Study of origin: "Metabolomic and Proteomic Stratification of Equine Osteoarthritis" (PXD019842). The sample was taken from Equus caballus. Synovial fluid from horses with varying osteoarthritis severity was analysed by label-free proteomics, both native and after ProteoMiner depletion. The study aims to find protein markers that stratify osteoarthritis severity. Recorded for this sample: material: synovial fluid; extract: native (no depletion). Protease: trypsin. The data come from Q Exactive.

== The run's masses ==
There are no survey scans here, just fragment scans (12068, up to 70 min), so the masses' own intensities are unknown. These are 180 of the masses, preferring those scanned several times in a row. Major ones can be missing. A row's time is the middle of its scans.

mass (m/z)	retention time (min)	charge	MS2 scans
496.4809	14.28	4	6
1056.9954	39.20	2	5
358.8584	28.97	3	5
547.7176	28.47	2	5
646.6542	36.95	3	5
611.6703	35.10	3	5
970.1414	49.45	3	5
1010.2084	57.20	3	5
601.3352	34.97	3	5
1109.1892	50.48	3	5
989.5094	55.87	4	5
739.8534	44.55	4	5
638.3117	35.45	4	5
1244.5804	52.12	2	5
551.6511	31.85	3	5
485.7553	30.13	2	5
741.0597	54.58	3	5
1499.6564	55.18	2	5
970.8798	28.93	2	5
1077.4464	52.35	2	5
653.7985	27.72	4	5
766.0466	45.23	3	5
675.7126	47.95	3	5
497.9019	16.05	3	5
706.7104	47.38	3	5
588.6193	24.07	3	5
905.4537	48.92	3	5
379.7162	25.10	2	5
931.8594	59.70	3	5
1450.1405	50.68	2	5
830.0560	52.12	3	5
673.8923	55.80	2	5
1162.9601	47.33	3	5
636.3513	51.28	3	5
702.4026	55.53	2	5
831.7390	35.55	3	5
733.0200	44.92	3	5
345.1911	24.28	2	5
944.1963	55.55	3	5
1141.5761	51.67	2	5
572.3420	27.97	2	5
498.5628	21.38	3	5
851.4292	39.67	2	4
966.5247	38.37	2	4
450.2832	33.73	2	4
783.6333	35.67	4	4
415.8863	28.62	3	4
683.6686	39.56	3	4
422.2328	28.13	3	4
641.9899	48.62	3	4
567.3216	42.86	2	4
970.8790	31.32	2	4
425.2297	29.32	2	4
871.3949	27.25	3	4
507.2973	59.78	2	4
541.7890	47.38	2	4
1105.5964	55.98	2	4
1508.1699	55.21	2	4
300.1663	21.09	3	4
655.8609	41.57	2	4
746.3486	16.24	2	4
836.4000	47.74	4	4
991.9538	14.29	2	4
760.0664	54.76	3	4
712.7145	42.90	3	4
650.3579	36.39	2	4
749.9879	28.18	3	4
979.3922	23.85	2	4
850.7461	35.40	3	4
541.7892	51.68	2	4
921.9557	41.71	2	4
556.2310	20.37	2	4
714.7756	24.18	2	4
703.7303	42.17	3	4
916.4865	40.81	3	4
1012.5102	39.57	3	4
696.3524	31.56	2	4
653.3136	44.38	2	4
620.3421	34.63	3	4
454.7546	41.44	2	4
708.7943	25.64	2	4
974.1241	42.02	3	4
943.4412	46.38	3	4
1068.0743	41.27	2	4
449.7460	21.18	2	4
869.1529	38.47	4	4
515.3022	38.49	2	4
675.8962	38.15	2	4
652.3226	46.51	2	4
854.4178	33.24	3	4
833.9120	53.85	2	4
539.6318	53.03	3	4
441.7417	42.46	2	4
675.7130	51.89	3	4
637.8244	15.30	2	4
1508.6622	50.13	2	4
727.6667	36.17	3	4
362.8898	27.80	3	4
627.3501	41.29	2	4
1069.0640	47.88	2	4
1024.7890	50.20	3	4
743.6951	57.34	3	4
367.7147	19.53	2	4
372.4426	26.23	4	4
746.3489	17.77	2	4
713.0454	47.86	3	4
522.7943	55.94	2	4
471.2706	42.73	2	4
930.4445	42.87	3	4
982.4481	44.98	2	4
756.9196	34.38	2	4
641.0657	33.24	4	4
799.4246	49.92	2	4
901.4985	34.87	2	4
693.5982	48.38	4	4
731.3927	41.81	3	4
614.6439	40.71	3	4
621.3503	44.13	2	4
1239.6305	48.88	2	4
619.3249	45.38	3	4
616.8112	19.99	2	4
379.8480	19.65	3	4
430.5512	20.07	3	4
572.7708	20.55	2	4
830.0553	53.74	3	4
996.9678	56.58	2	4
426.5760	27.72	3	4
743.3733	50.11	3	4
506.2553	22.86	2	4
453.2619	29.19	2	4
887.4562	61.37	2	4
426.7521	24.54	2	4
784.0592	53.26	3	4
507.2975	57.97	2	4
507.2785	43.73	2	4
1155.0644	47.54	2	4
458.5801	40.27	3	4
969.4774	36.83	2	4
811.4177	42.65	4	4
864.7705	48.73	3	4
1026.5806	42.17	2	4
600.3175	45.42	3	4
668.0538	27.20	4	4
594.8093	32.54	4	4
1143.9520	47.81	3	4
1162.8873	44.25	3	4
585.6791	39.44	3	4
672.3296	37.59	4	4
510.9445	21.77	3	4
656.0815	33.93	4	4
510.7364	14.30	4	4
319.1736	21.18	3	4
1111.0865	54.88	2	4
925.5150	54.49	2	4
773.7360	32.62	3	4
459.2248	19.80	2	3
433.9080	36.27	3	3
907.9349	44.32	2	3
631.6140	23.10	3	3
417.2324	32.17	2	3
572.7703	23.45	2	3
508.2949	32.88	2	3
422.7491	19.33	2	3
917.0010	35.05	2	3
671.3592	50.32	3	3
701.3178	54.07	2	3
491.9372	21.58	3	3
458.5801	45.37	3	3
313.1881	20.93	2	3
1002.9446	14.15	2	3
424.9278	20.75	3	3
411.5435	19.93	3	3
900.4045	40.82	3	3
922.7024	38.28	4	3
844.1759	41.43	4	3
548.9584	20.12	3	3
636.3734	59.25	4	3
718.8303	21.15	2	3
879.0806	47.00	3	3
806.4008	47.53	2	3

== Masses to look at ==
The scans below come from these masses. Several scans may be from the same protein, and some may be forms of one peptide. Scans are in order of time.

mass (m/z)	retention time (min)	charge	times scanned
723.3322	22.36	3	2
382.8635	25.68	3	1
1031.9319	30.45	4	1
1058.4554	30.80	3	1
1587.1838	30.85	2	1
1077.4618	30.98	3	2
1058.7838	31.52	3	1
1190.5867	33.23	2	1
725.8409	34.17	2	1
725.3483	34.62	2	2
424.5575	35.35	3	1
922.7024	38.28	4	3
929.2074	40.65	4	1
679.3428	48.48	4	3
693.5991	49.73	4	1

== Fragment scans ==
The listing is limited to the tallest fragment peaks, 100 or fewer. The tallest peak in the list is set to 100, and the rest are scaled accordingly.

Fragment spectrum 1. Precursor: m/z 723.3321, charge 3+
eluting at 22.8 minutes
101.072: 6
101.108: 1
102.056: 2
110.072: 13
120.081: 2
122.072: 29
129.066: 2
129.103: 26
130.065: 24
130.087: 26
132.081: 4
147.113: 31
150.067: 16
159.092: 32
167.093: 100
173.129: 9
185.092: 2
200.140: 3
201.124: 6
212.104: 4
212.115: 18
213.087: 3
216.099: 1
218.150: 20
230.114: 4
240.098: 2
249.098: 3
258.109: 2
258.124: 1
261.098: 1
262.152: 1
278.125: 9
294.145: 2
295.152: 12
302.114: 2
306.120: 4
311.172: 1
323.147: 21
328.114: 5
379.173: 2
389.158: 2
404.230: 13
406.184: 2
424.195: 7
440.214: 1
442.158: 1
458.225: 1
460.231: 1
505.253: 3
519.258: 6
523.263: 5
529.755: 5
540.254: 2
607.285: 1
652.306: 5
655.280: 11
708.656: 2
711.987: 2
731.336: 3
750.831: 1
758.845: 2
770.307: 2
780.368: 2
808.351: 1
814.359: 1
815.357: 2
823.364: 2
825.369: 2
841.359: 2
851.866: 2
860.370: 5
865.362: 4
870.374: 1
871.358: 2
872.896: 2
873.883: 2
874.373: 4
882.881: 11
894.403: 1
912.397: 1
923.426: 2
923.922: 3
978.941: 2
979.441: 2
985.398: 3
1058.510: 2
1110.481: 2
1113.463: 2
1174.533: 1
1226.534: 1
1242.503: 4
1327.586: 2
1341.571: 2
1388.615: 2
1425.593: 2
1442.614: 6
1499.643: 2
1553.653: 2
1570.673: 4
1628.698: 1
Matches:
- [Carbamidomethyl]-HQTVEQNTDGRNPDDWAK, unlikely, 35%
- H[Carbamidomethyl]QTVEQNTDGRNPDDWAK, unlikely, 35%
Positional isomers that this scan does not fully resolve.
What each peak is for the leading candidate:
101.072: Q immonium
101.108: K immonium
102.056: E immonium
110.072: H immonium
129.103: y1-H2O
130.087: y1-NH3
147.113: y1
159.092: W immonium
167.093: a1
185.092: int PD-CO
200.140: y2-H2O
201.124: y2-NH3
212.104: int NP
213.087: int PD
216.099: int NT
218.150: y2
230.114: int QT
240.098: int EQ-H2O
258.109: int EQ
258.124: int WA
295.152: a2
302.114: int DW
306.120: b2-NH3
323.147: b2
328.114: int PDD
404.230: y3
406.184: b3-H2O
424.195: b3
442.158: int NPDD
458.225: int QTVE
505.253: b4-H2O
519.258: y4
523.263: b4
529.755: y9++
652.306: b5
731.336: y6
758.845: y13++
780.368: b6
814.359: y14-H2O++
823.364: y14++
825.369: b14++
872.896: y15++
873.883: b15-H2O++
874.373: b15-NH3++
882.881: b15++
894.403: b7
923.426: y16++
923.922: y16++ M+1
978.941: y17-NH3++
979.441: y17-NH3++ M+1
1058.510: y9
1110.481: b9
1388.615: y12
1499.643: y13-NH3
1628.698: y14-NH3

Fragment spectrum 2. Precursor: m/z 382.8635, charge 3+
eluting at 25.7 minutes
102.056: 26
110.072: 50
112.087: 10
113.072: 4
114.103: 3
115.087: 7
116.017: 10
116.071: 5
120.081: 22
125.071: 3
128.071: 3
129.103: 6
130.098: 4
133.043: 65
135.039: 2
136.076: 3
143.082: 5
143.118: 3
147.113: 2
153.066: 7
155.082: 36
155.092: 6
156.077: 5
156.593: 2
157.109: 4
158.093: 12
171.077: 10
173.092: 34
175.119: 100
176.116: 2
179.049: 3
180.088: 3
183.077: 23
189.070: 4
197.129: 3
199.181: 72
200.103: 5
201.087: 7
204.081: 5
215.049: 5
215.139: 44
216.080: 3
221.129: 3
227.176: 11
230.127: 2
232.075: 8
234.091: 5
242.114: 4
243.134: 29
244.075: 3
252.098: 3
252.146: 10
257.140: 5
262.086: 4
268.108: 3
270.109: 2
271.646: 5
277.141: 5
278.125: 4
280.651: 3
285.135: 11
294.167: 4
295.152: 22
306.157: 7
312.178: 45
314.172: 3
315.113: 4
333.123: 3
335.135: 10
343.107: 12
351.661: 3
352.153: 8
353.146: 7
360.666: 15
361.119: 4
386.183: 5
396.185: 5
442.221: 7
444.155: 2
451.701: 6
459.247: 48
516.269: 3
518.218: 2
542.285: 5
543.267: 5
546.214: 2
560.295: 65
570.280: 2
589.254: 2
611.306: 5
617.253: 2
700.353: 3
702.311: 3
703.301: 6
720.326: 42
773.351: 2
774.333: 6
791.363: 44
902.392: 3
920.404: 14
Matches:
- LLEAC[Carbamidomethyl]TFHR, confident, 99%
What each peak is:
102.056: E immonium
110.072: H immonium
112.087: R-NH3 immonium
120.081: F immonium
133.043: C(cam) immonium
156.593: y2++
157.109: y1-H2O
158.093: y1-NH3
173.092: int EA-CO
175.119: y1
183.077: int EA-H2O
199.181: a2
201.087: int EA
204.081: int AC[Carbamidomethyl]-CO
215.139: int LE-CO
227.176: b2
230.127: y3++
232.075: int AC[Carbamidomethyl]
234.091: int C[Carbamidomethyl]T-CO
243.134: int LE
244.075: int C[Carbamidomethyl]T-H2O
257.140: int FH-CO
262.086: int C[Carbamidomethyl]T
271.646: y4-H2O++
280.651: y4++
285.135: int FH
294.167: y2-H2O
295.152: y2-NH3
312.178: y2
314.172: int LEA
315.113: int AC[Carbamidomethyl]T-H2O
333.123: int AC[Carbamidomethyl]T
343.107: int EAC[Carbamidomethyl]-H2O
351.661: y5-H2O++
352.153: y5-NH3++
360.666: y5++
361.119: int EAC[Carbamidomethyl]
386.183: int TFH
396.185: y6++
442.221: y3-NH3
451.701: y7-H2O++
459.247: y3
542.285: y4-H2O
543.267: y4-NH3
546.214: int C[Carbamidomethyl]TFH
560.295: y4
702.311: y5-H2O
703.301: y5-NH3
720.326: y5
773.351: y6-H2O
774.333: y6-NH3
791.363: y6
902.392: y7-H2O
920.404: y7

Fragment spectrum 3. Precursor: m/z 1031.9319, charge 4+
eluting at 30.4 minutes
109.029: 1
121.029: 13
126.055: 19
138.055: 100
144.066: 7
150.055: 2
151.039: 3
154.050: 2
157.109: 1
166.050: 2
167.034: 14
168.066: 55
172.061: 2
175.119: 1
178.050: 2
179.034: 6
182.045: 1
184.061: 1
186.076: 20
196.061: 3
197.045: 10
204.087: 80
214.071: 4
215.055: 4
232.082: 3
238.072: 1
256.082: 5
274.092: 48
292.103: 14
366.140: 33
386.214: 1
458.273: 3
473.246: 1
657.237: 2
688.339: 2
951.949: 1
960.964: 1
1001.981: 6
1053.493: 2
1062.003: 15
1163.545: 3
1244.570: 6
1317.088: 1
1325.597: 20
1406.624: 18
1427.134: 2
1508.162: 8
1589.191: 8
Matches:
- RNSTLC[Carbamidomethyl]NLC[Carbamidomethyl]IGSASGPGR and an N-glycan of composition HexNAc4Hex5NeuAc2 (+2204.772 Da), position not fixed by the fragments, probable, 90%
What each peak is:
138.055: ox HexNAc fragment
144.066: ox HexNAc fragment
157.109: y1-H2O
168.066: ox HexNAc-2H2O
175.119: y1
186.076: ox HexNAc-H2O
204.087: ox HexNAc
274.092: ox NeuAc-H2O
292.103: ox NeuAc
366.140: ox HexHexNAc
386.214: y4
473.246: y5
657.237: ox HexHexNAcNeuAc
688.339: y8
1062.003: Y1++
1163.545: Y2++
1244.570: Y3++
1325.597: Y4++
1406.624: Y5++

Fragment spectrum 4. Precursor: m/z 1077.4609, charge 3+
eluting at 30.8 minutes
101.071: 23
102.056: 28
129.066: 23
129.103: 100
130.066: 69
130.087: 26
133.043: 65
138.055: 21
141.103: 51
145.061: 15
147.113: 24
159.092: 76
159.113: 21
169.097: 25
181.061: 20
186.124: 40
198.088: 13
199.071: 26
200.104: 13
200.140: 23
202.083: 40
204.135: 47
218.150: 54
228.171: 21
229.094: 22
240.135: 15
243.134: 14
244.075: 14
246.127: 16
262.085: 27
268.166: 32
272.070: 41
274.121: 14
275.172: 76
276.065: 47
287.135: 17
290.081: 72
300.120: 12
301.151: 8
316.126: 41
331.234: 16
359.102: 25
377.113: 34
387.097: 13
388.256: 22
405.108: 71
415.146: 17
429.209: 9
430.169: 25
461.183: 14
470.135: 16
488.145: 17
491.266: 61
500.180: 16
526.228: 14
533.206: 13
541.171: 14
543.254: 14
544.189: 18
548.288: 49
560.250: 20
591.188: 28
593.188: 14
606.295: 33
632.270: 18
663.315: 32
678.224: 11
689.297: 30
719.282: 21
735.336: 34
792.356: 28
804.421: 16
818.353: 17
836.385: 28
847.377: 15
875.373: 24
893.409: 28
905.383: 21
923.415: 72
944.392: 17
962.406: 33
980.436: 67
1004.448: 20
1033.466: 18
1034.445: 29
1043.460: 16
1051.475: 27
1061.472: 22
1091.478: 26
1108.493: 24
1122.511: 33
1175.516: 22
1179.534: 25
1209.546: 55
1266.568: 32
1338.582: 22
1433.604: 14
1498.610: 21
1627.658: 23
Matches:
- [Carbamidomethyl]-VKC[Carbamidomethyl]DEWSVNSGGNIEC[Carbamidomethyl]ESAQSTEDC[Carbamidomethyl]IAK, possible, 55%
- VKC[Carbamidomethyl]D[Carbamidomethyl]EWSVNSGGNIEC[Carbamidomethyl]ESAQSTEDC[Carbamidomethyl]IAK, unlikely, 10%
- VK[Carbamidomethyl]C[Carbamidomethyl]DEWSVNSGGNIEC[Carbamidomethyl]ESAQSTEDC[Carbamidomethyl]IAK, unlikely, 5%
Positional isomers that this scan does not fully resolve.
What each peak is for the leading candidate:
101.071: Q immonium
102.056: E immonium
129.103: a1
130.087: y1-NH3
133.043: C(cam) immonium
147.113: y1
159.092: W immonium
200.140: y2-H2O
202.083: int SGG
218.150: y2
229.094: int GGN
268.166: b2-NH3
287.135: int SAQ
301.151: int SVN
316.126: int NSGG
331.234: y3
359.102: int C[Carbamidomethyl]ES-H2O
377.113: int C[Carbamidomethyl]ES
387.097: int C[Carbamidomethyl]DE-H2O
405.108: int C[Carbamidomethyl]DE
491.266: y4
533.206: int KC[Carbamidomethyl]DE
560.250: b4
591.188: int C[Carbamidomethyl]DEW
606.295: y5
689.297: b5
735.336: y6
836.385: y7
847.377: a6
875.373: b6
923.415: y8
944.392: b7-H2O
962.406: b7
1033.466: y9-H2O
1034.445: y9-NH3
1043.460: b8-H2O
1051.475: y9
1061.472: b8
1122.511: y10
1175.516: b9
1209.546: y11
1338.582: y12
1498.610: y13
1627.658: y14

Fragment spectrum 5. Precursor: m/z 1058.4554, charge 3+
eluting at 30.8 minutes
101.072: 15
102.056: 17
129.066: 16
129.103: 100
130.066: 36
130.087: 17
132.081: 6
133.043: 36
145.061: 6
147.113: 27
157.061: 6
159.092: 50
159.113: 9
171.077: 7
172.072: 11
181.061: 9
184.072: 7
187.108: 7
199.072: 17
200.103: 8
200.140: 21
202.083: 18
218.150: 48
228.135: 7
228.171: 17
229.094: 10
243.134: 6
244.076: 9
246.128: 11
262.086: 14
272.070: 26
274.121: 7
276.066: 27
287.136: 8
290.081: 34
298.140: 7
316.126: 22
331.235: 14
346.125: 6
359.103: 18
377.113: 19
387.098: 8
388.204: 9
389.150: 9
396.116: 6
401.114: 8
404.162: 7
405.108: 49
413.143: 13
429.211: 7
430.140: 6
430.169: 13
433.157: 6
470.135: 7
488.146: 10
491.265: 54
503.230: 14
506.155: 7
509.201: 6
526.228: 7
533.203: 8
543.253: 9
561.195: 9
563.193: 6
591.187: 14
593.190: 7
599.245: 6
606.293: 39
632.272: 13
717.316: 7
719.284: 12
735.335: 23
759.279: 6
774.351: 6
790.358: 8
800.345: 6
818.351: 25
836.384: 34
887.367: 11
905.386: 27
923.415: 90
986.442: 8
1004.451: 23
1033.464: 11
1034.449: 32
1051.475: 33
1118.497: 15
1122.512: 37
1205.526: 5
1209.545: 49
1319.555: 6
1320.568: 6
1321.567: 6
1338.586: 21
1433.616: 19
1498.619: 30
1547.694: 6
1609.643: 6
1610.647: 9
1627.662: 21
Matches:
- VKC[Carbamidomethyl]DEWSVNSGGNIEC[Carbamidomethyl]ESAQSTEDC[Carbamidomethyl]IAK, confident, 99%
What each peak is:
101.072: Q immonium
102.056: E immonium
129.103: y1-H2O
130.087: y1-NH3
133.043: C(cam) immonium
145.061: int SG
147.113: y1
159.092: W immonium
159.113: int SV-CO
172.072: int GN
184.072: int NS-H2O
187.108: int SV
200.103: int AQ
200.140: y2-H2O
202.083: int NS
218.150: y2
228.135: int NI
228.171: b2
229.094: int GGN
243.134: int IE
262.086: int EC[Carbamidomethyl]-CO
272.070: int EC[Carbamidomethyl]-H2O
274.121: int WS
276.066: int C[Carbamidomethyl]D
287.136: int SAQ
290.081: int EC[Carbamidomethyl]
316.126: int NSGG
331.235: y3
346.125: int TED
359.103: int C[Carbamidomethyl]ES-H2O
377.113: int C[Carbamidomethyl]ES
387.098: int C[Carbamidomethyl]DE-H2O
388.204: b3
389.150: int DC[Carbamidomethyl]I
404.162: int KC[Carbamidomethyl]D
405.108: int C[Carbamidomethyl]DE
433.157: int STED
491.265: y4
503.230: b4
506.155: int EC[Carbamidomethyl]ES
533.203: int KC[Carbamidomethyl]DE
591.187: int C[Carbamidomethyl]DEW
606.293: y5
632.272: b5
717.316: b13++
735.335: y6
790.358: a6
800.345: b6-H2O
818.351: b6
836.384: y7
887.367: b7-H2O
905.386: b7
923.415: y8
986.442: b8-H2O
1004.451: b8
1033.464: y9-H2O
1034.449: y9-NH3
1051.475: y9
1118.497: b9
1122.512: y10
1205.526: b10
1209.545: y11
1320.568: y12-H2O
1321.567: y12-NH3
1338.586: y12
1433.616: b13
1498.619: y13
1609.643: y14-H2O
1610.647: y14-NH3
1627.662: y14

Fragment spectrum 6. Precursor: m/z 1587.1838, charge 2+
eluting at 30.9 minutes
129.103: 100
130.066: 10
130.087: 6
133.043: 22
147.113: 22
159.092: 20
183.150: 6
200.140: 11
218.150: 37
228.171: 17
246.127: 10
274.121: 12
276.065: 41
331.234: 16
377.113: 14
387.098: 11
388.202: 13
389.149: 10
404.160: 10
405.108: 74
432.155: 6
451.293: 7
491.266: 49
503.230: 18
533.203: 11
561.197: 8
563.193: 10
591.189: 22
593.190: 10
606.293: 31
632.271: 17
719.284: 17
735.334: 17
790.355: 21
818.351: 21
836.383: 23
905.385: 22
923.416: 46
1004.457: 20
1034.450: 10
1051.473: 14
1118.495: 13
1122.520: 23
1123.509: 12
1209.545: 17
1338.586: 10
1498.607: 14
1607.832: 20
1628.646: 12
Same neutral mass as scan 5, at another charge and at about the same time. Recurring here: scan 5's y6, y7, y8, y9, y10, y11, y12 and y13.
Matches:
- VKC[Carbamidomethyl]DEWSVNSGGNIEC[Carbamidomethyl]ESAQSTEDC[Carbamidomethyl]IAK, confident, 99%
What each peak is:
129.103: y1-H2O
130.087: y1-NH3
133.043: C(cam) immonium
147.113: y1
159.092: W immonium
200.140: y2-H2O
218.150: y2
228.171: b2
274.121: int WS
276.065: int C[Carbamidomethyl]D
331.234: y3
377.113: int C[Carbamidomethyl]ES
387.098: int C[Carbamidomethyl]DE-H2O
388.202: b3
389.149: int DC[Carbamidomethyl]I
404.160: int KC[Carbamidomethyl]D
405.108: int C[Carbamidomethyl]DE
491.266: y4
503.230: b4
533.203: int KC[Carbamidomethyl]DE
591.189: int C[Carbamidomethyl]DEW
606.293: y5
632.271: b5
735.334: y6
790.355: a6
818.351: b6
836.383: y7
905.385: b7
923.416: y8
1004.457: b8
1034.450: y9-NH3
1051.473: y9
1118.495: b9
1122.520: y10
1209.545: y11
1338.586: y12
1498.607: y13

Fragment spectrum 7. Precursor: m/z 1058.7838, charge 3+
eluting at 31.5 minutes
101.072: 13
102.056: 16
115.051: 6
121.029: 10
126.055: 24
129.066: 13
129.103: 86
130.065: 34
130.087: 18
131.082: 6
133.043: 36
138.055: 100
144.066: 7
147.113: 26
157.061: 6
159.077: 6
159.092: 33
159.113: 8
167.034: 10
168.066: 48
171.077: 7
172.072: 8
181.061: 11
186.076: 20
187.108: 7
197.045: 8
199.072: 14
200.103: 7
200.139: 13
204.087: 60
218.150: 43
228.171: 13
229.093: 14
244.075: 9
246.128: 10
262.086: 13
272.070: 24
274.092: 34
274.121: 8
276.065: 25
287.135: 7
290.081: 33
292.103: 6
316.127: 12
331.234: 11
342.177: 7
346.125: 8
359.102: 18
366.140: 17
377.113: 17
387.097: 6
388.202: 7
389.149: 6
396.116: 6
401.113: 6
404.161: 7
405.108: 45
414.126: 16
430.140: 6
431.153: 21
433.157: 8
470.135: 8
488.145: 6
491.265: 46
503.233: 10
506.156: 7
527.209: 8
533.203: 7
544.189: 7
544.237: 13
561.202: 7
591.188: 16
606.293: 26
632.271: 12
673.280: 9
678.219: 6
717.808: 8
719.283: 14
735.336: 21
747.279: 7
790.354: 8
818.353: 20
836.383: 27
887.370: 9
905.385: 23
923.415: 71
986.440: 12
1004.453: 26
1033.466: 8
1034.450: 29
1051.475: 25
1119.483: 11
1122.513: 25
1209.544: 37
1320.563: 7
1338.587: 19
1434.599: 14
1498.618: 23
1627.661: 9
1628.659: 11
Relative to scan 6, the neutral mass is about 0.98 Da heavier. The peaks in common include that scan's y6, y7, y8, y9, y10, y11, y12 and y13. Moved by the same mass: scan 6's b9 to 1119.483.
Matches:
- VKC[Carbamidomethyl]DEWSVN[Deamidated]SGGNIEC[Carbamidomethyl]ESAQSTEDC[Carbamidomethyl]IAK, probable, 95%
- VKC[Carbamidomethyl]DEWSVNSGGN[Deamidated]IEC[Carbamidomethyl]ESAQSTEDC[Carbamidomethyl]IAK, unlikely, 5%
Positional isomers that this scan does not fully resolve.
What each peak is for the leading candidate:
101.072: Q immonium
102.056: E immonium
129.103: y1-H2O
130.087: y1-NH3
133.043: C(cam) immonium
147.113: y1
159.092: W immonium
200.139: y2-H2O
218.150: y2
228.171: b2
229.093: int GGN
287.135: int SAQ
316.127: int SGGN
331.234: y3
342.177: int GGNI
346.125: int TED
359.102: int C[Carbamidomethyl]ES-H2O
377.113: int C[Carbamidomethyl]ES
387.097: int C[Carbamidomethyl]DE-H2O
388.202: b3
389.149: int DC[Carbamidomethyl]I
404.161: int KC[Carbamidomethyl]D
405.108: int C[Carbamidomethyl]DE
433.157: int STED
491.265: y4
503.233: b4
506.156: int EC[Carbamidomethyl]ES
533.203: int KC[Carbamidomethyl]DE
591.188: int C[Carbamidomethyl]DEW
606.293: y5
632.271: b5
717.808: b13++
735.336: y6
790.354: a6
818.353: b6
836.383: y7
887.370: b7-H2O
905.385: b7
923.415: y8
986.440: b8-H2O
1004.453: b8
1033.466: y9-H2O
1034.450: y9-NH3
1051.475: y9
1119.483: b9
1122.513: y10
1209.544: y11
1320.563: b12
1338.587: y12
1434.599: b13
1498.618: y13
1627.661: y14
1628.659: y14 M+1

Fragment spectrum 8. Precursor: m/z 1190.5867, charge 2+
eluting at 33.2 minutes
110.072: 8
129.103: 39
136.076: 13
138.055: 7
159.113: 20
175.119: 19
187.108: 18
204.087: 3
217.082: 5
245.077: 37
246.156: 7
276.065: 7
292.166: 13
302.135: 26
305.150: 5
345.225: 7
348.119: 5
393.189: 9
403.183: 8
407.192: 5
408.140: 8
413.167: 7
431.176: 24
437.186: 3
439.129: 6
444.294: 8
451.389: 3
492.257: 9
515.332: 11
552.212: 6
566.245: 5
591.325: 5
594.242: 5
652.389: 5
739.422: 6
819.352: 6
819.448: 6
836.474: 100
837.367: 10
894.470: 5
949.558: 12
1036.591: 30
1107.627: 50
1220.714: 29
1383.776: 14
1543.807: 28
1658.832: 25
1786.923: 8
Matches:
- SVDEYKDC[Carbamidomethyl]YLASIPSHAVVAR, confident, 99%
What each peak is:
110.072: H immonium
136.076: Y immonium
159.113: a2
175.119: y1
187.108: b2
217.082: int DE-CO
245.077: int DE
246.156: y2
276.065: int DC[Carbamidomethyl]
292.166: int YK
302.135: b3
345.225: y3
393.189: int PSHA
403.183: a4
407.192: int YKD
408.140: int DEY
413.167: b4-H2O
431.176: b4
437.186: int C[Carbamidomethyl]YL
439.129: int DC[Carbamidomethyl]Y
444.294: y4
492.257: int PSHAV
515.332: y5
552.212: int DC[Carbamidomethyl]YL
566.245: a5
591.325: int PSHAVV
594.242: b5
652.389: y6
739.422: y7
819.352: b7-H2O
819.448: y8-NH3
836.474: y8
837.367: b7
949.558: y9
1036.591: y10
1107.627: y11
1220.714: y12
1383.776: y13
1543.807: y14
1658.832: y15
1786.923: y16

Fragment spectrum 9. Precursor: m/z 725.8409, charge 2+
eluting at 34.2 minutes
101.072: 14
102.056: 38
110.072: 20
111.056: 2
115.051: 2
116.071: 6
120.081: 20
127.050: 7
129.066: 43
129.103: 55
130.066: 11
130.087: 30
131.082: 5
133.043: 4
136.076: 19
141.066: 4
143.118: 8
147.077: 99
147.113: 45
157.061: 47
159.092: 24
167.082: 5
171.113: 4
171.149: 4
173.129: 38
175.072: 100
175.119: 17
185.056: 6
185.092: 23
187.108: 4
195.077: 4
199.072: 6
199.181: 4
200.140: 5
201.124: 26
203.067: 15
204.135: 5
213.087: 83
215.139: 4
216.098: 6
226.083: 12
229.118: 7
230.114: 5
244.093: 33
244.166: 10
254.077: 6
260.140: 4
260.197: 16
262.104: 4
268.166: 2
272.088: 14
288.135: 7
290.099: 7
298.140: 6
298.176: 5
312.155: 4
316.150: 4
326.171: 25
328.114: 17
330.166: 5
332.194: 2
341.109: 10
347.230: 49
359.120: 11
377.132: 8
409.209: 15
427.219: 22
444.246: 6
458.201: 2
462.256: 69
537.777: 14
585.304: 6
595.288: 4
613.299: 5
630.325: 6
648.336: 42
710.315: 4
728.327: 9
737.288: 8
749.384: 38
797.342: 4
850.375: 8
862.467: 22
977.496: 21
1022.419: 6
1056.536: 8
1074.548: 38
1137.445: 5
Matches:
- SSSDPDLTWN[Deamidated]SLK, confident, 99%
What each peak is:
129.103: y1-H2O
130.087: y1-NH3
147.077: a2
147.113: y1
157.061: b2-H2O
159.092: W immonium
173.129: int SL-CO
175.072: b2
185.056: int SD-H2O
185.092: int DP-CO
201.124: int SL
203.067: int SD
213.087: int DP
215.139: int LT
229.118: int DL
244.093: b3-H2O
260.140: int TW-CO
260.197: y2
262.104: b3
272.088: int SSD-H2O
288.135: int TW
290.099: int SSD
298.140: int N[Deamidated]SL-H2O
312.155: int DLT-H2O
316.150: int N[Deamidated]SL
326.171: int PDL
328.114: int DPD
330.166: int DLT
347.230: y3
359.120: b4-H2O
377.132: b4
427.219: int PDLT
444.246: y4-H2O
462.256: y4
537.777: y9++
595.288: y10++
613.299: int PDLTW
630.325: y5-H2O
648.336: y5
728.327: int PDLTWN[Deamidated]
749.384: y6
862.467: y7
977.496: y8
1056.536: y9-H2O
1074.548: y9

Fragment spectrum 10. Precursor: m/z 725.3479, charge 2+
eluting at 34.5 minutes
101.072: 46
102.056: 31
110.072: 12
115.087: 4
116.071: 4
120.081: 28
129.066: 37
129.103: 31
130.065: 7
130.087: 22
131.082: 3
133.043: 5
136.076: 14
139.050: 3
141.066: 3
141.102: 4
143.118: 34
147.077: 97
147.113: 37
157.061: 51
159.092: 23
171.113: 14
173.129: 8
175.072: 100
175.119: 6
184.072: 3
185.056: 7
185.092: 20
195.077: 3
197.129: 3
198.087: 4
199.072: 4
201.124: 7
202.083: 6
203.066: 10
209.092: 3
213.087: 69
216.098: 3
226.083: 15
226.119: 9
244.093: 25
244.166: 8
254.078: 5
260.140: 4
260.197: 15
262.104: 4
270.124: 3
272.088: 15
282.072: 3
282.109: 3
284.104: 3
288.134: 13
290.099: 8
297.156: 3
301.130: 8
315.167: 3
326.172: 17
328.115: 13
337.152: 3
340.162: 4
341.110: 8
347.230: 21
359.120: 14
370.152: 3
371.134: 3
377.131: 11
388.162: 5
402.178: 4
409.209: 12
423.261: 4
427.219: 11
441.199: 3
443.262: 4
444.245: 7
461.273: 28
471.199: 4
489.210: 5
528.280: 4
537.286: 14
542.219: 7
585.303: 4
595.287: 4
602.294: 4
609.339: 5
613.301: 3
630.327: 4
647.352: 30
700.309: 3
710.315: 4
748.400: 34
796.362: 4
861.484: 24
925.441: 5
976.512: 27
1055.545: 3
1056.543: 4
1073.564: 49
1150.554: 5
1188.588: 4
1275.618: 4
Relative to scan 9, this peptide measures about 0.99 Da lighter. Shared peaks include scan 9's b2, b3, b4, y1, y2 and y3. Shifted by that mass: that scan's y4 to 461.273, y5 to 647.352, y6 to 748.400, y7 to 861.484, y8 to 976.512.
Matches:
- SSSDPDLTWNSLK, confident, 99%
What each peak is:
129.103: y1-H2O
130.087: y1-NH3
147.077: a2
147.113: y1
157.061: b2-H2O
159.092: W immonium
173.129: int SL-CO
175.072: b2
184.072: int NS-H2O
185.056: int SD-H2O
185.092: int DP-CO
201.124: int SL
202.083: int NS
203.066: int SD
213.087: int DP
244.093: b3-H2O
260.140: int TW-CO
260.197: y2
262.104: b3
270.124: int TW-H2O
272.088: int SSD-H2O
288.134: int TW
290.099: int SSD
297.156: int NSL-H2O
301.130: int WN
315.167: int NSL
326.172: int PDL
328.115: int DPD
347.230: y3
359.120: b4-H2O
370.152: int WNS-H2O
377.131: b4
388.162: int WNS
402.178: int TWN
427.219: int PDLT
441.199: int DPDL
443.262: y4-H2O
444.245: y4-NH3
461.273: y4
489.210: int TWNS
528.280: y9-H2O++
537.286: y9++
613.301: int PDLTW
630.327: y5-NH3
647.352: y5
748.400: y6
861.484: y7
976.512: y8
1055.545: y9-H2O
1056.543: y9-NH3
1073.564: y9
1188.588: y10
1275.618: y11

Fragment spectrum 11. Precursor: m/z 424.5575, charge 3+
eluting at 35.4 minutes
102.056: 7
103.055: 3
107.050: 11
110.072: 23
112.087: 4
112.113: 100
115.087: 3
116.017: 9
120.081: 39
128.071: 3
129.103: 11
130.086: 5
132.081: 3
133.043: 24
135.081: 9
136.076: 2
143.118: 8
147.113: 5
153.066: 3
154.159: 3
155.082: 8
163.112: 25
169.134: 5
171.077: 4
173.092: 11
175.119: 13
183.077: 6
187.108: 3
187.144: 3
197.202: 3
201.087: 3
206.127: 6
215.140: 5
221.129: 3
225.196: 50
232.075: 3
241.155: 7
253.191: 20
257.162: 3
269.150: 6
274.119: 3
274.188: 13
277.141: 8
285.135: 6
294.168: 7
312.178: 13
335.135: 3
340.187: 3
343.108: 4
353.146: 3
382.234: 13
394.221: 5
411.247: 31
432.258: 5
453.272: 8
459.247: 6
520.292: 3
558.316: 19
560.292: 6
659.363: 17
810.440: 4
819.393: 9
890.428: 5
Matches:
- [Delta:H(2)C(2)]-LLEAC[Carbamidomethyl]TFHRV, probable, 90%
What each peak is:
102.056: E immonium
110.072: H immonium
112.087: R-NH3 immonium
112.113: a1
120.081: F immonium
133.043: C(cam) immonium
173.092: int EA-CO
183.077: int EA-H2O
201.087: int EA
206.127: y3++
225.196: a2
232.075: int AC[Carbamidomethyl]
253.191: b2
257.162: y2-NH3
274.188: y2
285.135: int FH
294.168: int HR
382.234: b3
394.221: y3-NH3
411.247: y3
453.272: b4
558.316: y4
659.363: y5
819.393: y6
890.428: y7

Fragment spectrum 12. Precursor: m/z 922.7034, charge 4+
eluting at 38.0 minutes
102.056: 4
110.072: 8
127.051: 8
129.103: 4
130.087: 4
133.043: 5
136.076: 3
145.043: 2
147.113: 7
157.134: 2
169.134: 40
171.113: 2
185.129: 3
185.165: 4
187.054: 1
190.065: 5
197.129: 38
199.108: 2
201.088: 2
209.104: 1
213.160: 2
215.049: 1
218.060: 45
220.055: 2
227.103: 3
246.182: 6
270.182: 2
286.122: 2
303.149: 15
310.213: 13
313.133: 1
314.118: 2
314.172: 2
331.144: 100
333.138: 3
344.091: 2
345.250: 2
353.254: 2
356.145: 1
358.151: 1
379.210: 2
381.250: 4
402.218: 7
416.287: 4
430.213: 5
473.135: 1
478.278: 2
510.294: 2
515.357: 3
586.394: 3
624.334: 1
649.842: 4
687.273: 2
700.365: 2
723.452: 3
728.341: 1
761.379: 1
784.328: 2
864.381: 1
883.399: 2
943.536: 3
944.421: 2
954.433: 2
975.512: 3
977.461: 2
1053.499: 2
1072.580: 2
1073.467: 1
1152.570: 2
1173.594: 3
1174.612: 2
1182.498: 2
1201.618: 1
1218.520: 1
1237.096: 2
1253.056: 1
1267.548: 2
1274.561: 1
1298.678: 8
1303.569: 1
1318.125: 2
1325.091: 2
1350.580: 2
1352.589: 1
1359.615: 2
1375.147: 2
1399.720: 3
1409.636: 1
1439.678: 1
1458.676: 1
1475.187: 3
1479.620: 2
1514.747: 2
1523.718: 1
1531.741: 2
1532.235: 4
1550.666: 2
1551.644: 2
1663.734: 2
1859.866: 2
Matches:
- C[Carbamidomethyl]GLVPVLAENYETRPGSAC[Carbamidomethyl]VDTPEEGYHAVAVVK, confident, 99%
What each peak is:
102.056: E immonium
110.072: H immonium
129.103: y1-H2O
130.087: y1-NH3
133.043: a1
136.076: Y immonium
147.113: y1
157.134: int LA-CO
169.134: int VP-CO
171.113: int GL
185.129: int LA
185.165: int LV-CO
190.065: a2
197.129: int VP
199.108: int TP
201.088: int AE
209.104: int HA
213.160: int LV
218.060: b2
227.103: int PE
246.182: y2
270.182: int GLV
303.149: a3
310.213: int LVP
313.133: b3-H2O
314.172: int LAE
331.144: b3
345.250: y3
356.145: int PEE
358.151: int GYH
379.210: int HAVA
381.250: int PVLA
402.218: a4
416.287: y4
430.213: b4
510.294: int PVLAE
515.357: y5
586.394: y6
624.334: int PVLAEN
649.842: y12++
700.365: y13++
723.452: y7
943.536: y9
1072.580: y10
1201.618: y11
1298.678: y12
1318.125: y24++
1375.147: y25++
1399.720: y13
1439.678: y26++
1475.187: y27++
1514.747: y14
1531.741: y28++
1532.235: y28++ M+1

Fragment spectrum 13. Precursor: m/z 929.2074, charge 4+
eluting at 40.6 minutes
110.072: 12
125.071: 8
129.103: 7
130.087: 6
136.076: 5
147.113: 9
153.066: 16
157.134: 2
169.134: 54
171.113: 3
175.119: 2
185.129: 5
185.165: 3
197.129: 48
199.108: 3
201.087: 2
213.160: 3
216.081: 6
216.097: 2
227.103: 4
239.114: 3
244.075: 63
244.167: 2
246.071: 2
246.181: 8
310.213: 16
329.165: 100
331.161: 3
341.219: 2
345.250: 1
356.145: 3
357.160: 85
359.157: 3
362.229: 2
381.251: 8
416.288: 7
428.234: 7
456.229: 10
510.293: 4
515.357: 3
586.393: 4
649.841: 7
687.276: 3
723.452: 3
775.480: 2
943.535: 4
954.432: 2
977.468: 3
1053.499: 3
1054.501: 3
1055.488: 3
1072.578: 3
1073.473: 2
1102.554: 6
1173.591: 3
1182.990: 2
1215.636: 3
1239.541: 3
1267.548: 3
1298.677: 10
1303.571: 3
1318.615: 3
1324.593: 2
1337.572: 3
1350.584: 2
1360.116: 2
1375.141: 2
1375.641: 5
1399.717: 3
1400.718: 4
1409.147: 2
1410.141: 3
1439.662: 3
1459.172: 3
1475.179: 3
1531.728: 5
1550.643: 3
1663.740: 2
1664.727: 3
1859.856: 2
Relative to scan 12, the neutral mass is about 26.02 Da heavier. Recurring here: that scan's y10, y12, y12++, y13, y25++, y26++, y27++ and y28++. Shifted by that mass: scan 12's b2 to 244.075, b3 to 357.160, b4 to 456.229.
Matches:
- [Delta:H(2)C(2)]-C[Carbamidomethyl]GLVPVLAENYETRPGSAC[Carbamidomethyl]VDTPEEGYHAVAVVK, probable, 90%
What each peak is:
110.072: H immonium
129.103: y1-H2O
130.087: y1-NH3
136.076: Y immonium
147.113: y1
157.134: int LA-CO
169.134: int VP-CO
171.113: int GL
185.129: int LA
185.165: int LV-CO
197.129: int VP
199.108: int TP
201.087: int AE
213.160: int LV
216.081: a2
216.097: int GSA
227.103: int PE
244.075: b2
246.181: y2
310.213: int LVP
329.165: a3
341.219: int AVAV
345.250: y3
356.145: int PEE
357.160: b3
362.229: y7++
381.251: int PVLA
416.288: y4
428.234: a4
456.229: b4
510.293: int PVLAE
515.357: y5
586.393: y6
649.841: y12++
723.452: y7
943.535: y9
1072.578: y10
1298.677: y12
1375.141: y25++
1375.641: y25++ M+1
1399.717: y13
1400.718: y13 M+1
1439.662: y26++
1475.179: y27++
1531.728: y28++

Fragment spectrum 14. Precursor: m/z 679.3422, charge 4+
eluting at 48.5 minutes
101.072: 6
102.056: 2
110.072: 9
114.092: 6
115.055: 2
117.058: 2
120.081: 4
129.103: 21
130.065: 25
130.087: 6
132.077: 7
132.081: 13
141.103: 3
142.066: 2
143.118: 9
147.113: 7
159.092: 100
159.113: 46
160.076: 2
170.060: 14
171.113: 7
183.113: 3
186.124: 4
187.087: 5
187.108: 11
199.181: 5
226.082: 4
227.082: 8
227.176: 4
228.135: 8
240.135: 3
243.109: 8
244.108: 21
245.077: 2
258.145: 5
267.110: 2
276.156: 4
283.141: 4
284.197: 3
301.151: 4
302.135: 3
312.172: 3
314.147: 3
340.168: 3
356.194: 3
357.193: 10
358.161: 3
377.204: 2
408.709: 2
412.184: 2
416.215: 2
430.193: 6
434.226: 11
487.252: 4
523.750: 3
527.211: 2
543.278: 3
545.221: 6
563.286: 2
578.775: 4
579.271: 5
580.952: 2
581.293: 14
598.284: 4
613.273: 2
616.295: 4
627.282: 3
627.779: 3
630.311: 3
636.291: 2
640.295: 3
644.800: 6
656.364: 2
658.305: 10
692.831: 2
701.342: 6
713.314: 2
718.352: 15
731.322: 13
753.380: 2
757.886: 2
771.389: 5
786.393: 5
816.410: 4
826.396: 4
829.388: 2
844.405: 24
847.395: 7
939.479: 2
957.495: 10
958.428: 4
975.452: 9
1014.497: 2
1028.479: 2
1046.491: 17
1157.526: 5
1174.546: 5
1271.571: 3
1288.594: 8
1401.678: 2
Matches:
- SVDGKEDLIWGLLNQAQEHFGTEK, confident, 99%
What each peak is:
101.072: Q immonium
102.056: E immonium
110.072: H immonium
120.081: F immonium
129.103: y1-H2O
130.087: y1-NH3
143.118: int GL-CO
147.113: y1
159.092: W immonium
159.113: a2
171.113: int GL
186.124: int GK
187.108: b2
199.181: int LI-CO
227.176: int LI
228.135: int LN
243.109: int NQ
244.108: int WG
245.077: int ED
258.145: y2-H2O
267.110: int EH
276.156: y2
284.197: int GLL
301.151: int DGK
302.135: b3
314.147: int NQA
356.194: int LNQ
357.193: int IWG
358.161: int EDL
377.204: y3
416.215: y4-H2O
430.193: int DGKE
434.226: y4
487.252: b5
523.750: y9++
563.286: y5-H2O
578.775: y10-H2O++
579.271: y10-NH3++
581.293: y5
598.284: b6-H2O
616.295: b6
636.291: y11-NH3++
644.800: y11++
692.831: y12-NH3++
701.342: y12++
713.314: b7-H2O
718.352: y6
731.322: b7
757.886: y13++
786.393: y14++
816.410: a8
826.396: b8-H2O
829.388: y7-H2O
844.405: b8
847.395: y7
939.479: b9-H2O
957.495: b9
958.428: y8-NH3
975.452: y8
1028.479: y9-H2O
1046.491: y9
1157.526: y10-NH3
1174.546: y10
1271.571: y11-NH3
1288.594: y11
1401.678: y12

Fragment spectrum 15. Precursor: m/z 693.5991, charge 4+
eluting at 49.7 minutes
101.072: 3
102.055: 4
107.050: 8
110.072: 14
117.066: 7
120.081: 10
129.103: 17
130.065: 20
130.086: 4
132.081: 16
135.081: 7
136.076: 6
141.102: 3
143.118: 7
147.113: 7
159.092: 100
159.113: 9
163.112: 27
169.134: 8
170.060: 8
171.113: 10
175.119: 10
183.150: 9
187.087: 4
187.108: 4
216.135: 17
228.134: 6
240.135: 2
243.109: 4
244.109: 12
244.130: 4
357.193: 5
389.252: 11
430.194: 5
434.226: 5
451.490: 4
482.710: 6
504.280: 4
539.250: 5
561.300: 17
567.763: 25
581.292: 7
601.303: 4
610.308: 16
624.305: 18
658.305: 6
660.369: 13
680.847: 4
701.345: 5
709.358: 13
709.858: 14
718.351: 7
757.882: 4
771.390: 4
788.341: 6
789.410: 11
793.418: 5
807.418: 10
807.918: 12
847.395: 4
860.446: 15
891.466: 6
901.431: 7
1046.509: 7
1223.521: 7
Against scan 14, this peptide measures about 57.03 Da heavier. Recurring here: scan 14's y1, y4, y5, y6, y7, y12++ and y13++. Moved by the same mass: scan 14's b2 to 244.130, b7 to 788.341, b8 to 901.431.
Matches:
- [Carbamidomethyl]-SVDGKEDLIWGLLNQAQEHFGTEK, possible, 55%
- SVDGK[Carbamidomethyl]EDLIWGLLNQAQEHFGTEK, unlikely, 5%
Positional isomers that this scan does not fully resolve.
What each peak is for the leading candidate:
101.072: Q immonium
102.055: E immonium
110.072: H immonium
117.066: a1
120.081: F immonium
129.103: y1-H2O
130.086: y1-NH3
147.113: y1
159.092: W immonium
216.135: a2
244.130: b2
357.193: int IWG
430.194: int DGKE
434.226: y4
581.292: y5
701.345: y12++
718.351: y6
757.882: y13++
788.341: b7
847.395: y7
901.431: b8

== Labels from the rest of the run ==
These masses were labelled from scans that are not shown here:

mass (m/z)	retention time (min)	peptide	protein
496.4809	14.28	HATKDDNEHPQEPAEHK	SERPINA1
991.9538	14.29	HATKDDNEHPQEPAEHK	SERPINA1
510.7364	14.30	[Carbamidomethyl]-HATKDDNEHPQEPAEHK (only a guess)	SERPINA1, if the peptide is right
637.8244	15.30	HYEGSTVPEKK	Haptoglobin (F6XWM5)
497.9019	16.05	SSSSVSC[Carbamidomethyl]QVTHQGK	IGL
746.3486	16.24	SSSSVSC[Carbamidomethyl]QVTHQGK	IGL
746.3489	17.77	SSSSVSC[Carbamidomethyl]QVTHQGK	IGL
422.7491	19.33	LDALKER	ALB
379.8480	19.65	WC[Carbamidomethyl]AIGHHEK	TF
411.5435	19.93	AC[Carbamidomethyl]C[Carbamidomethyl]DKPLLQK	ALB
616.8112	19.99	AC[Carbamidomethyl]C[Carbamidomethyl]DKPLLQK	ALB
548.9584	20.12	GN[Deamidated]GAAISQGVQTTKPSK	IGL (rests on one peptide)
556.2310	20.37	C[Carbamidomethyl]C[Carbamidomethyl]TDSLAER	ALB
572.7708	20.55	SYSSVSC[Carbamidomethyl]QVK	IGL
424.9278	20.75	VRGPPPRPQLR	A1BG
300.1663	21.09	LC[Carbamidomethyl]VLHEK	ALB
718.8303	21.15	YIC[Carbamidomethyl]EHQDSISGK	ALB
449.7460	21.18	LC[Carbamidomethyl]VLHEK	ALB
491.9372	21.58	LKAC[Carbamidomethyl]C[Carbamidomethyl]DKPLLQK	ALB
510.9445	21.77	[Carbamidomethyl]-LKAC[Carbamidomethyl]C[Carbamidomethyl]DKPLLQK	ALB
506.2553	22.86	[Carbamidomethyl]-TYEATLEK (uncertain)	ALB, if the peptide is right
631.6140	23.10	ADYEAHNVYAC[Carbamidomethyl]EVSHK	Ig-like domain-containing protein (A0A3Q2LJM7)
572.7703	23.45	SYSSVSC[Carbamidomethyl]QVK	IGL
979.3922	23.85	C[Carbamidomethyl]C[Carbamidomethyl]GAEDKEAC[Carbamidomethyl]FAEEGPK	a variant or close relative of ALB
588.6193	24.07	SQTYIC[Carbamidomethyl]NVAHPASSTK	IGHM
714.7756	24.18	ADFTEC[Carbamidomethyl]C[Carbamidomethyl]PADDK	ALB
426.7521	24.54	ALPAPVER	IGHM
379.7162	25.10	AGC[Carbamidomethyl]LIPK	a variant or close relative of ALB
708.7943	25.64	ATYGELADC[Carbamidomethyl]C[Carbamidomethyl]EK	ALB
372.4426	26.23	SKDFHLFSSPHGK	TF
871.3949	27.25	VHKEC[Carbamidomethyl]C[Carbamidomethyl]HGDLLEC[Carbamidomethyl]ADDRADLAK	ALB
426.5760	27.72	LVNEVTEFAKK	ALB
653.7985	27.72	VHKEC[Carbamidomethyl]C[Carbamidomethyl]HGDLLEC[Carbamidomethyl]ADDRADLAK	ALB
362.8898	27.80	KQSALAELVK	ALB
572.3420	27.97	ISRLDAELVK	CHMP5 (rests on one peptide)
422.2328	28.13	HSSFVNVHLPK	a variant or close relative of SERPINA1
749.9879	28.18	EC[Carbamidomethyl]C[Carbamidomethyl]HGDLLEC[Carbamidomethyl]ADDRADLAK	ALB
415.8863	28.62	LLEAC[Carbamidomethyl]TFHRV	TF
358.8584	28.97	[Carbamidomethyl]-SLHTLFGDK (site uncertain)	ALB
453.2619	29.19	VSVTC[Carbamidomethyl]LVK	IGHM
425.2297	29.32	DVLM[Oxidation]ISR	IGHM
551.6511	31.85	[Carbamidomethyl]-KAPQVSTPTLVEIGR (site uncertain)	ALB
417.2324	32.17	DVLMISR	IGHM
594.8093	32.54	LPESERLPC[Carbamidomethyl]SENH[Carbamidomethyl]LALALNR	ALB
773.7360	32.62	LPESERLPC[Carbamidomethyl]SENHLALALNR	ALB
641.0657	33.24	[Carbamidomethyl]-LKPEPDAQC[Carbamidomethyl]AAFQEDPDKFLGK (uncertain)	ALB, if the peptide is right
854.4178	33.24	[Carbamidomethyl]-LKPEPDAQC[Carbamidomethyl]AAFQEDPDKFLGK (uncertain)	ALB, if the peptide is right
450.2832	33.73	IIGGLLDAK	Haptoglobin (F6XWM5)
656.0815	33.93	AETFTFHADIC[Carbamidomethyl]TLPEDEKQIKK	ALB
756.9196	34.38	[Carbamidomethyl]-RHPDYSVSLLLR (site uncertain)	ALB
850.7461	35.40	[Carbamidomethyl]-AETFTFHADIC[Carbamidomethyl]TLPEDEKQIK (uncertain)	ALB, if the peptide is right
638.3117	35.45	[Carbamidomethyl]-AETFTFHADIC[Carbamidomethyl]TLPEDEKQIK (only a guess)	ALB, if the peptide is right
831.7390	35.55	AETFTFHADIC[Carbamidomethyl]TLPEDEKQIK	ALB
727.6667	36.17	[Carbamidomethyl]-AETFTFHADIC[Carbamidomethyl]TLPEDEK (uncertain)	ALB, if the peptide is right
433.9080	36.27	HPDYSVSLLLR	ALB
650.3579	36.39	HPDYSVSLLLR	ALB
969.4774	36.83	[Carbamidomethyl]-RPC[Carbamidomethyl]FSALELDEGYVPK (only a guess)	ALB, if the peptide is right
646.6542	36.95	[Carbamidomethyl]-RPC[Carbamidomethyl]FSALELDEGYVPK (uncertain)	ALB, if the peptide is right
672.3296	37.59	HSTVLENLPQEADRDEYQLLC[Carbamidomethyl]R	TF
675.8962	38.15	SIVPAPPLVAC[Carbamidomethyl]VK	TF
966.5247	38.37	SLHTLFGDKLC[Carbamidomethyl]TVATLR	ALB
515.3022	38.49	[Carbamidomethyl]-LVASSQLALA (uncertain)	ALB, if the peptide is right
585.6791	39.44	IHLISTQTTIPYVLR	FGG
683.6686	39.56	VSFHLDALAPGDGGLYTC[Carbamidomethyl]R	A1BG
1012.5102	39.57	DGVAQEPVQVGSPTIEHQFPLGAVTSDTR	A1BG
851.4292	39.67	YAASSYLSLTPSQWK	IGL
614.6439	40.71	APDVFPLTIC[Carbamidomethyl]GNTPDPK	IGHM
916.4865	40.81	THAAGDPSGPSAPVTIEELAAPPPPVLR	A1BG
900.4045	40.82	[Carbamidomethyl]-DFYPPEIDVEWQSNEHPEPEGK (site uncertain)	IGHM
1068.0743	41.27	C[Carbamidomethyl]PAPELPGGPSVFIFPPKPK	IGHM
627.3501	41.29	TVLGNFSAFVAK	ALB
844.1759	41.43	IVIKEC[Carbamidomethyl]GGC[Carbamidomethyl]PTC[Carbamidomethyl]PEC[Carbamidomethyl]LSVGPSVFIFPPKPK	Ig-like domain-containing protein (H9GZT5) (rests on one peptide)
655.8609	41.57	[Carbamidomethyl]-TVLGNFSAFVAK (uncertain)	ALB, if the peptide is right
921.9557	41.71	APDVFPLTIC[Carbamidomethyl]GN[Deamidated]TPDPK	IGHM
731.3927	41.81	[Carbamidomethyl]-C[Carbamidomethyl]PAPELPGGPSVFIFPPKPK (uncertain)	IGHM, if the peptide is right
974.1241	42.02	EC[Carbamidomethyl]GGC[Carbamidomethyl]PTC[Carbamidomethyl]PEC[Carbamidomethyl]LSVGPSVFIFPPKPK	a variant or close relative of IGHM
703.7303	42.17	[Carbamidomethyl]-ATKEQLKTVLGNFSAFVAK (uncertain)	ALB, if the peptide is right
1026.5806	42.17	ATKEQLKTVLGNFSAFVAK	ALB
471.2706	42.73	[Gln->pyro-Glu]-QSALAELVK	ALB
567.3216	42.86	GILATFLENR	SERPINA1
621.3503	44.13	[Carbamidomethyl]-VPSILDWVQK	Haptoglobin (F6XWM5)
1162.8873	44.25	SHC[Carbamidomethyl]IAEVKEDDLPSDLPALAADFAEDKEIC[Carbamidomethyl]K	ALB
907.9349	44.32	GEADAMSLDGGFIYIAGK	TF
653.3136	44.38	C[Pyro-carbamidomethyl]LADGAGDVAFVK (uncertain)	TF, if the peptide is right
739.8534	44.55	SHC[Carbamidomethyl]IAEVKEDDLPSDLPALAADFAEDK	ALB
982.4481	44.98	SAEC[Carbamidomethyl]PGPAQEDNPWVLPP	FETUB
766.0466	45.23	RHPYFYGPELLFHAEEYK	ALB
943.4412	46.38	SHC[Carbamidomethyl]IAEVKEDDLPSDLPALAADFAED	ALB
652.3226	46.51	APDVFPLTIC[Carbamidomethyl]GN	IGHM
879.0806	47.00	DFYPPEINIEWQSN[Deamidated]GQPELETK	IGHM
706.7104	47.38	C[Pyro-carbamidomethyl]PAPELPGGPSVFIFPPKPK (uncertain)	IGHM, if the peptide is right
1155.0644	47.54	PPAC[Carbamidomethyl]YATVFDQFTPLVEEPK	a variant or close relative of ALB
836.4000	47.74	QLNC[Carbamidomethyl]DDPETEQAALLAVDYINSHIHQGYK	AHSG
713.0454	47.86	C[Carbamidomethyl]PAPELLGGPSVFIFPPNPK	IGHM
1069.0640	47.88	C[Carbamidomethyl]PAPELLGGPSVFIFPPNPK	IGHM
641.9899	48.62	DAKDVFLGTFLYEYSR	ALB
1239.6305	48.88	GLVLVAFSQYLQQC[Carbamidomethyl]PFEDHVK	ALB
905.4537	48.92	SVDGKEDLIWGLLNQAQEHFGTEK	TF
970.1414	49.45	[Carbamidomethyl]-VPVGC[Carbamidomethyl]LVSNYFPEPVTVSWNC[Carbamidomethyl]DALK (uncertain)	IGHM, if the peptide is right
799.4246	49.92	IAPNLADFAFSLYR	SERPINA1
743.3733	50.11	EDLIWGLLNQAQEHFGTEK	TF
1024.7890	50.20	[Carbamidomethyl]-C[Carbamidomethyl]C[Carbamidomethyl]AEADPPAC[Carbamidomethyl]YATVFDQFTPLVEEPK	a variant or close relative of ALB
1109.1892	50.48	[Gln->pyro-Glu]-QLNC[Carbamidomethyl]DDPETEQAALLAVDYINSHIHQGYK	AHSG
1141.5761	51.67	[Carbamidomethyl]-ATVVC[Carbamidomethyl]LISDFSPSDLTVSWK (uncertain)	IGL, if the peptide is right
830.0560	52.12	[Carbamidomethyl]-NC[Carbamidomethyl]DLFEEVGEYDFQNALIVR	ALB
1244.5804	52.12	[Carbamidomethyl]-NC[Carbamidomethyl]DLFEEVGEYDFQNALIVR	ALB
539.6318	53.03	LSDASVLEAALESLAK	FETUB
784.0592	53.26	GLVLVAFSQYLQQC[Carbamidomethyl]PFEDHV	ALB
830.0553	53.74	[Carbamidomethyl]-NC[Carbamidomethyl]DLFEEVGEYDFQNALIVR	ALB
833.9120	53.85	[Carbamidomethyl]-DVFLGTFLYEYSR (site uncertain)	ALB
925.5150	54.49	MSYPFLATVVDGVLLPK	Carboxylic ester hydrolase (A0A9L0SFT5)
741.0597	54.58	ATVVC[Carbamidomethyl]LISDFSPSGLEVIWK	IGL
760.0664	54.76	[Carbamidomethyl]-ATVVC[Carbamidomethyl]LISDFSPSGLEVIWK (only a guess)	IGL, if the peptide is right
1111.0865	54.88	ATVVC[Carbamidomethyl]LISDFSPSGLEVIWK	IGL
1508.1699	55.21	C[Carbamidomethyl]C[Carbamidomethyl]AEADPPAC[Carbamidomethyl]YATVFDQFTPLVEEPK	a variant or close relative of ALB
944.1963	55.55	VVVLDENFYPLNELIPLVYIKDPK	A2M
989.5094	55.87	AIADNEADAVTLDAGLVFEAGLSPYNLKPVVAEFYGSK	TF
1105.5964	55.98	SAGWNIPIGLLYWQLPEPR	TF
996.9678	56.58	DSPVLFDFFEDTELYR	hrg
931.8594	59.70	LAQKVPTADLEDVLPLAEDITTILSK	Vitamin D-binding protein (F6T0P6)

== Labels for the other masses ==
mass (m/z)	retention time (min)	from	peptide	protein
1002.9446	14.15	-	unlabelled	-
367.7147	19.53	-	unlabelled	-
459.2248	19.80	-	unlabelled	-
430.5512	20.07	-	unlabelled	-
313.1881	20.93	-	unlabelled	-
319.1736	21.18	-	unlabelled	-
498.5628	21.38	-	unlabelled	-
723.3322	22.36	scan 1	[Carbamidomethyl]-HQTVEQNTDGRNPDDWAK (only a guess)	TF, if the peptide is right
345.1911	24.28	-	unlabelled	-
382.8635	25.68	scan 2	LLEAC[Carbamidomethyl]TFHR	TF
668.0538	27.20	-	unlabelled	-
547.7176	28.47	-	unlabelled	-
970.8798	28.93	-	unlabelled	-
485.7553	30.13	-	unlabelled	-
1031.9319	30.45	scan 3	RNSTLC[Carbamidomethyl]NLC[Carbamidomethyl]IGSASGPGR and an N-glycan of composition HexNAc4Hex5NeuAc2 (+2204.772 Da), position not fixed by the fragments	TF
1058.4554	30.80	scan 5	VKC[Carbamidomethyl]DEWSVNSGGNIEC[Carbamidomethyl]ESAQSTEDC[Carbamidomethyl]IAK	TF
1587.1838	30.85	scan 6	VKC[Carbamidomethyl]DEWSVNSGGNIEC[Carbamidomethyl]ESAQSTEDC[Carbamidomethyl]IAK	TF
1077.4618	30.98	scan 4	[Carbamidomethyl]-VKC[Carbamidomethyl]DEWSVNSGGNIEC[Carbamidomethyl]ESAQSTEDC[Carbamidomethyl]IAK (uncertain)	TF, if the peptide is right
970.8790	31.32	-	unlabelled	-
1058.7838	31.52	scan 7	VKC[Carbamidomethyl]DEWSVN[Deamidated]SGGNIEC[Carbamidomethyl]ESAQSTEDC[Carbamidomethyl]IAK (site uncertain)	TF
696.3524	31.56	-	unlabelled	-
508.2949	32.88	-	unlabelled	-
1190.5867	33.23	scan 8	SVDEYKDC[Carbamidomethyl]YLASIPSHAVVAR	TF
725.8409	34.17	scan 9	SSSDPDLTWN[Deamidated]SLK	TF
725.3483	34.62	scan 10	SSSDPDLTWNSLK	TF
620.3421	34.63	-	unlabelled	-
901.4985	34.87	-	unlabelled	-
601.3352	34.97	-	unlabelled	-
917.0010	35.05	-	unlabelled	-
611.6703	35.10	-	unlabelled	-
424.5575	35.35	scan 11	[Delta:H(2)C(2)]-LLEAC[Carbamidomethyl]TFHRV	TF
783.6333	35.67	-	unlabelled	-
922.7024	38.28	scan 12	C[Carbamidomethyl]GLVPVLAENYETRPGSAC[Carbamidomethyl]VDTPEEGYHAVAVVK	a variant or close relative of TF
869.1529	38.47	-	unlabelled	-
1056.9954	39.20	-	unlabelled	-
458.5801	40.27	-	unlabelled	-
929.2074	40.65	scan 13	[Delta:H(2)C(2)]-C[Carbamidomethyl]GLVPVLAENYETRPGSAC[Carbamidomethyl]VDTPEEGYHAVAVVK	a variant or close relative of TF
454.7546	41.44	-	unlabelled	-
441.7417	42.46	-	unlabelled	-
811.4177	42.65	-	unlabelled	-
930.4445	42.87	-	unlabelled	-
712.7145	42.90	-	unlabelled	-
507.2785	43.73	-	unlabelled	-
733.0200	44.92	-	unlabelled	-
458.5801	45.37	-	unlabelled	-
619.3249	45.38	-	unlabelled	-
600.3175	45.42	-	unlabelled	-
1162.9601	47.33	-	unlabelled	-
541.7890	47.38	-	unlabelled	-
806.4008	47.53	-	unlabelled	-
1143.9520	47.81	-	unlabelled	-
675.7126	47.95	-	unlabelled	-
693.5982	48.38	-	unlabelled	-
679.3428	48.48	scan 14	SVDGKEDLIWGLLNQAQEHFGTEK	TF
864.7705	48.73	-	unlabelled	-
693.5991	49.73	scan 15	[Carbamidomethyl]-SVDGKEDLIWGLLNQAQEHFGTEK (uncertain)	TF, if the peptide is right
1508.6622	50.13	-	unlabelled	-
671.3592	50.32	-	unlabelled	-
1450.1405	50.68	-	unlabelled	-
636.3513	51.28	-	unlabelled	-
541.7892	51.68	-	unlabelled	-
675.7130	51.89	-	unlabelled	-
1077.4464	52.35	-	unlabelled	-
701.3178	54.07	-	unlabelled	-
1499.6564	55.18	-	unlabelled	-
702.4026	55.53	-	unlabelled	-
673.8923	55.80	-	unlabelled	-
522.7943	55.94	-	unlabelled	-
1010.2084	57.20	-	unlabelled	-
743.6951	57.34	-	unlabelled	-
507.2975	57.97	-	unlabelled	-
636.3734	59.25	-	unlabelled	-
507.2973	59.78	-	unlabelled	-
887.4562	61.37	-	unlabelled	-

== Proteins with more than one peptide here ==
- Scans 2, 3, 5, 6, 7, 8, 9, 10, 11, 12, 13 and 14: 8 peptides of Serotransferrin (TF, P27425) or of its close relatives. Scans 1, 4 and 15 may belong here too.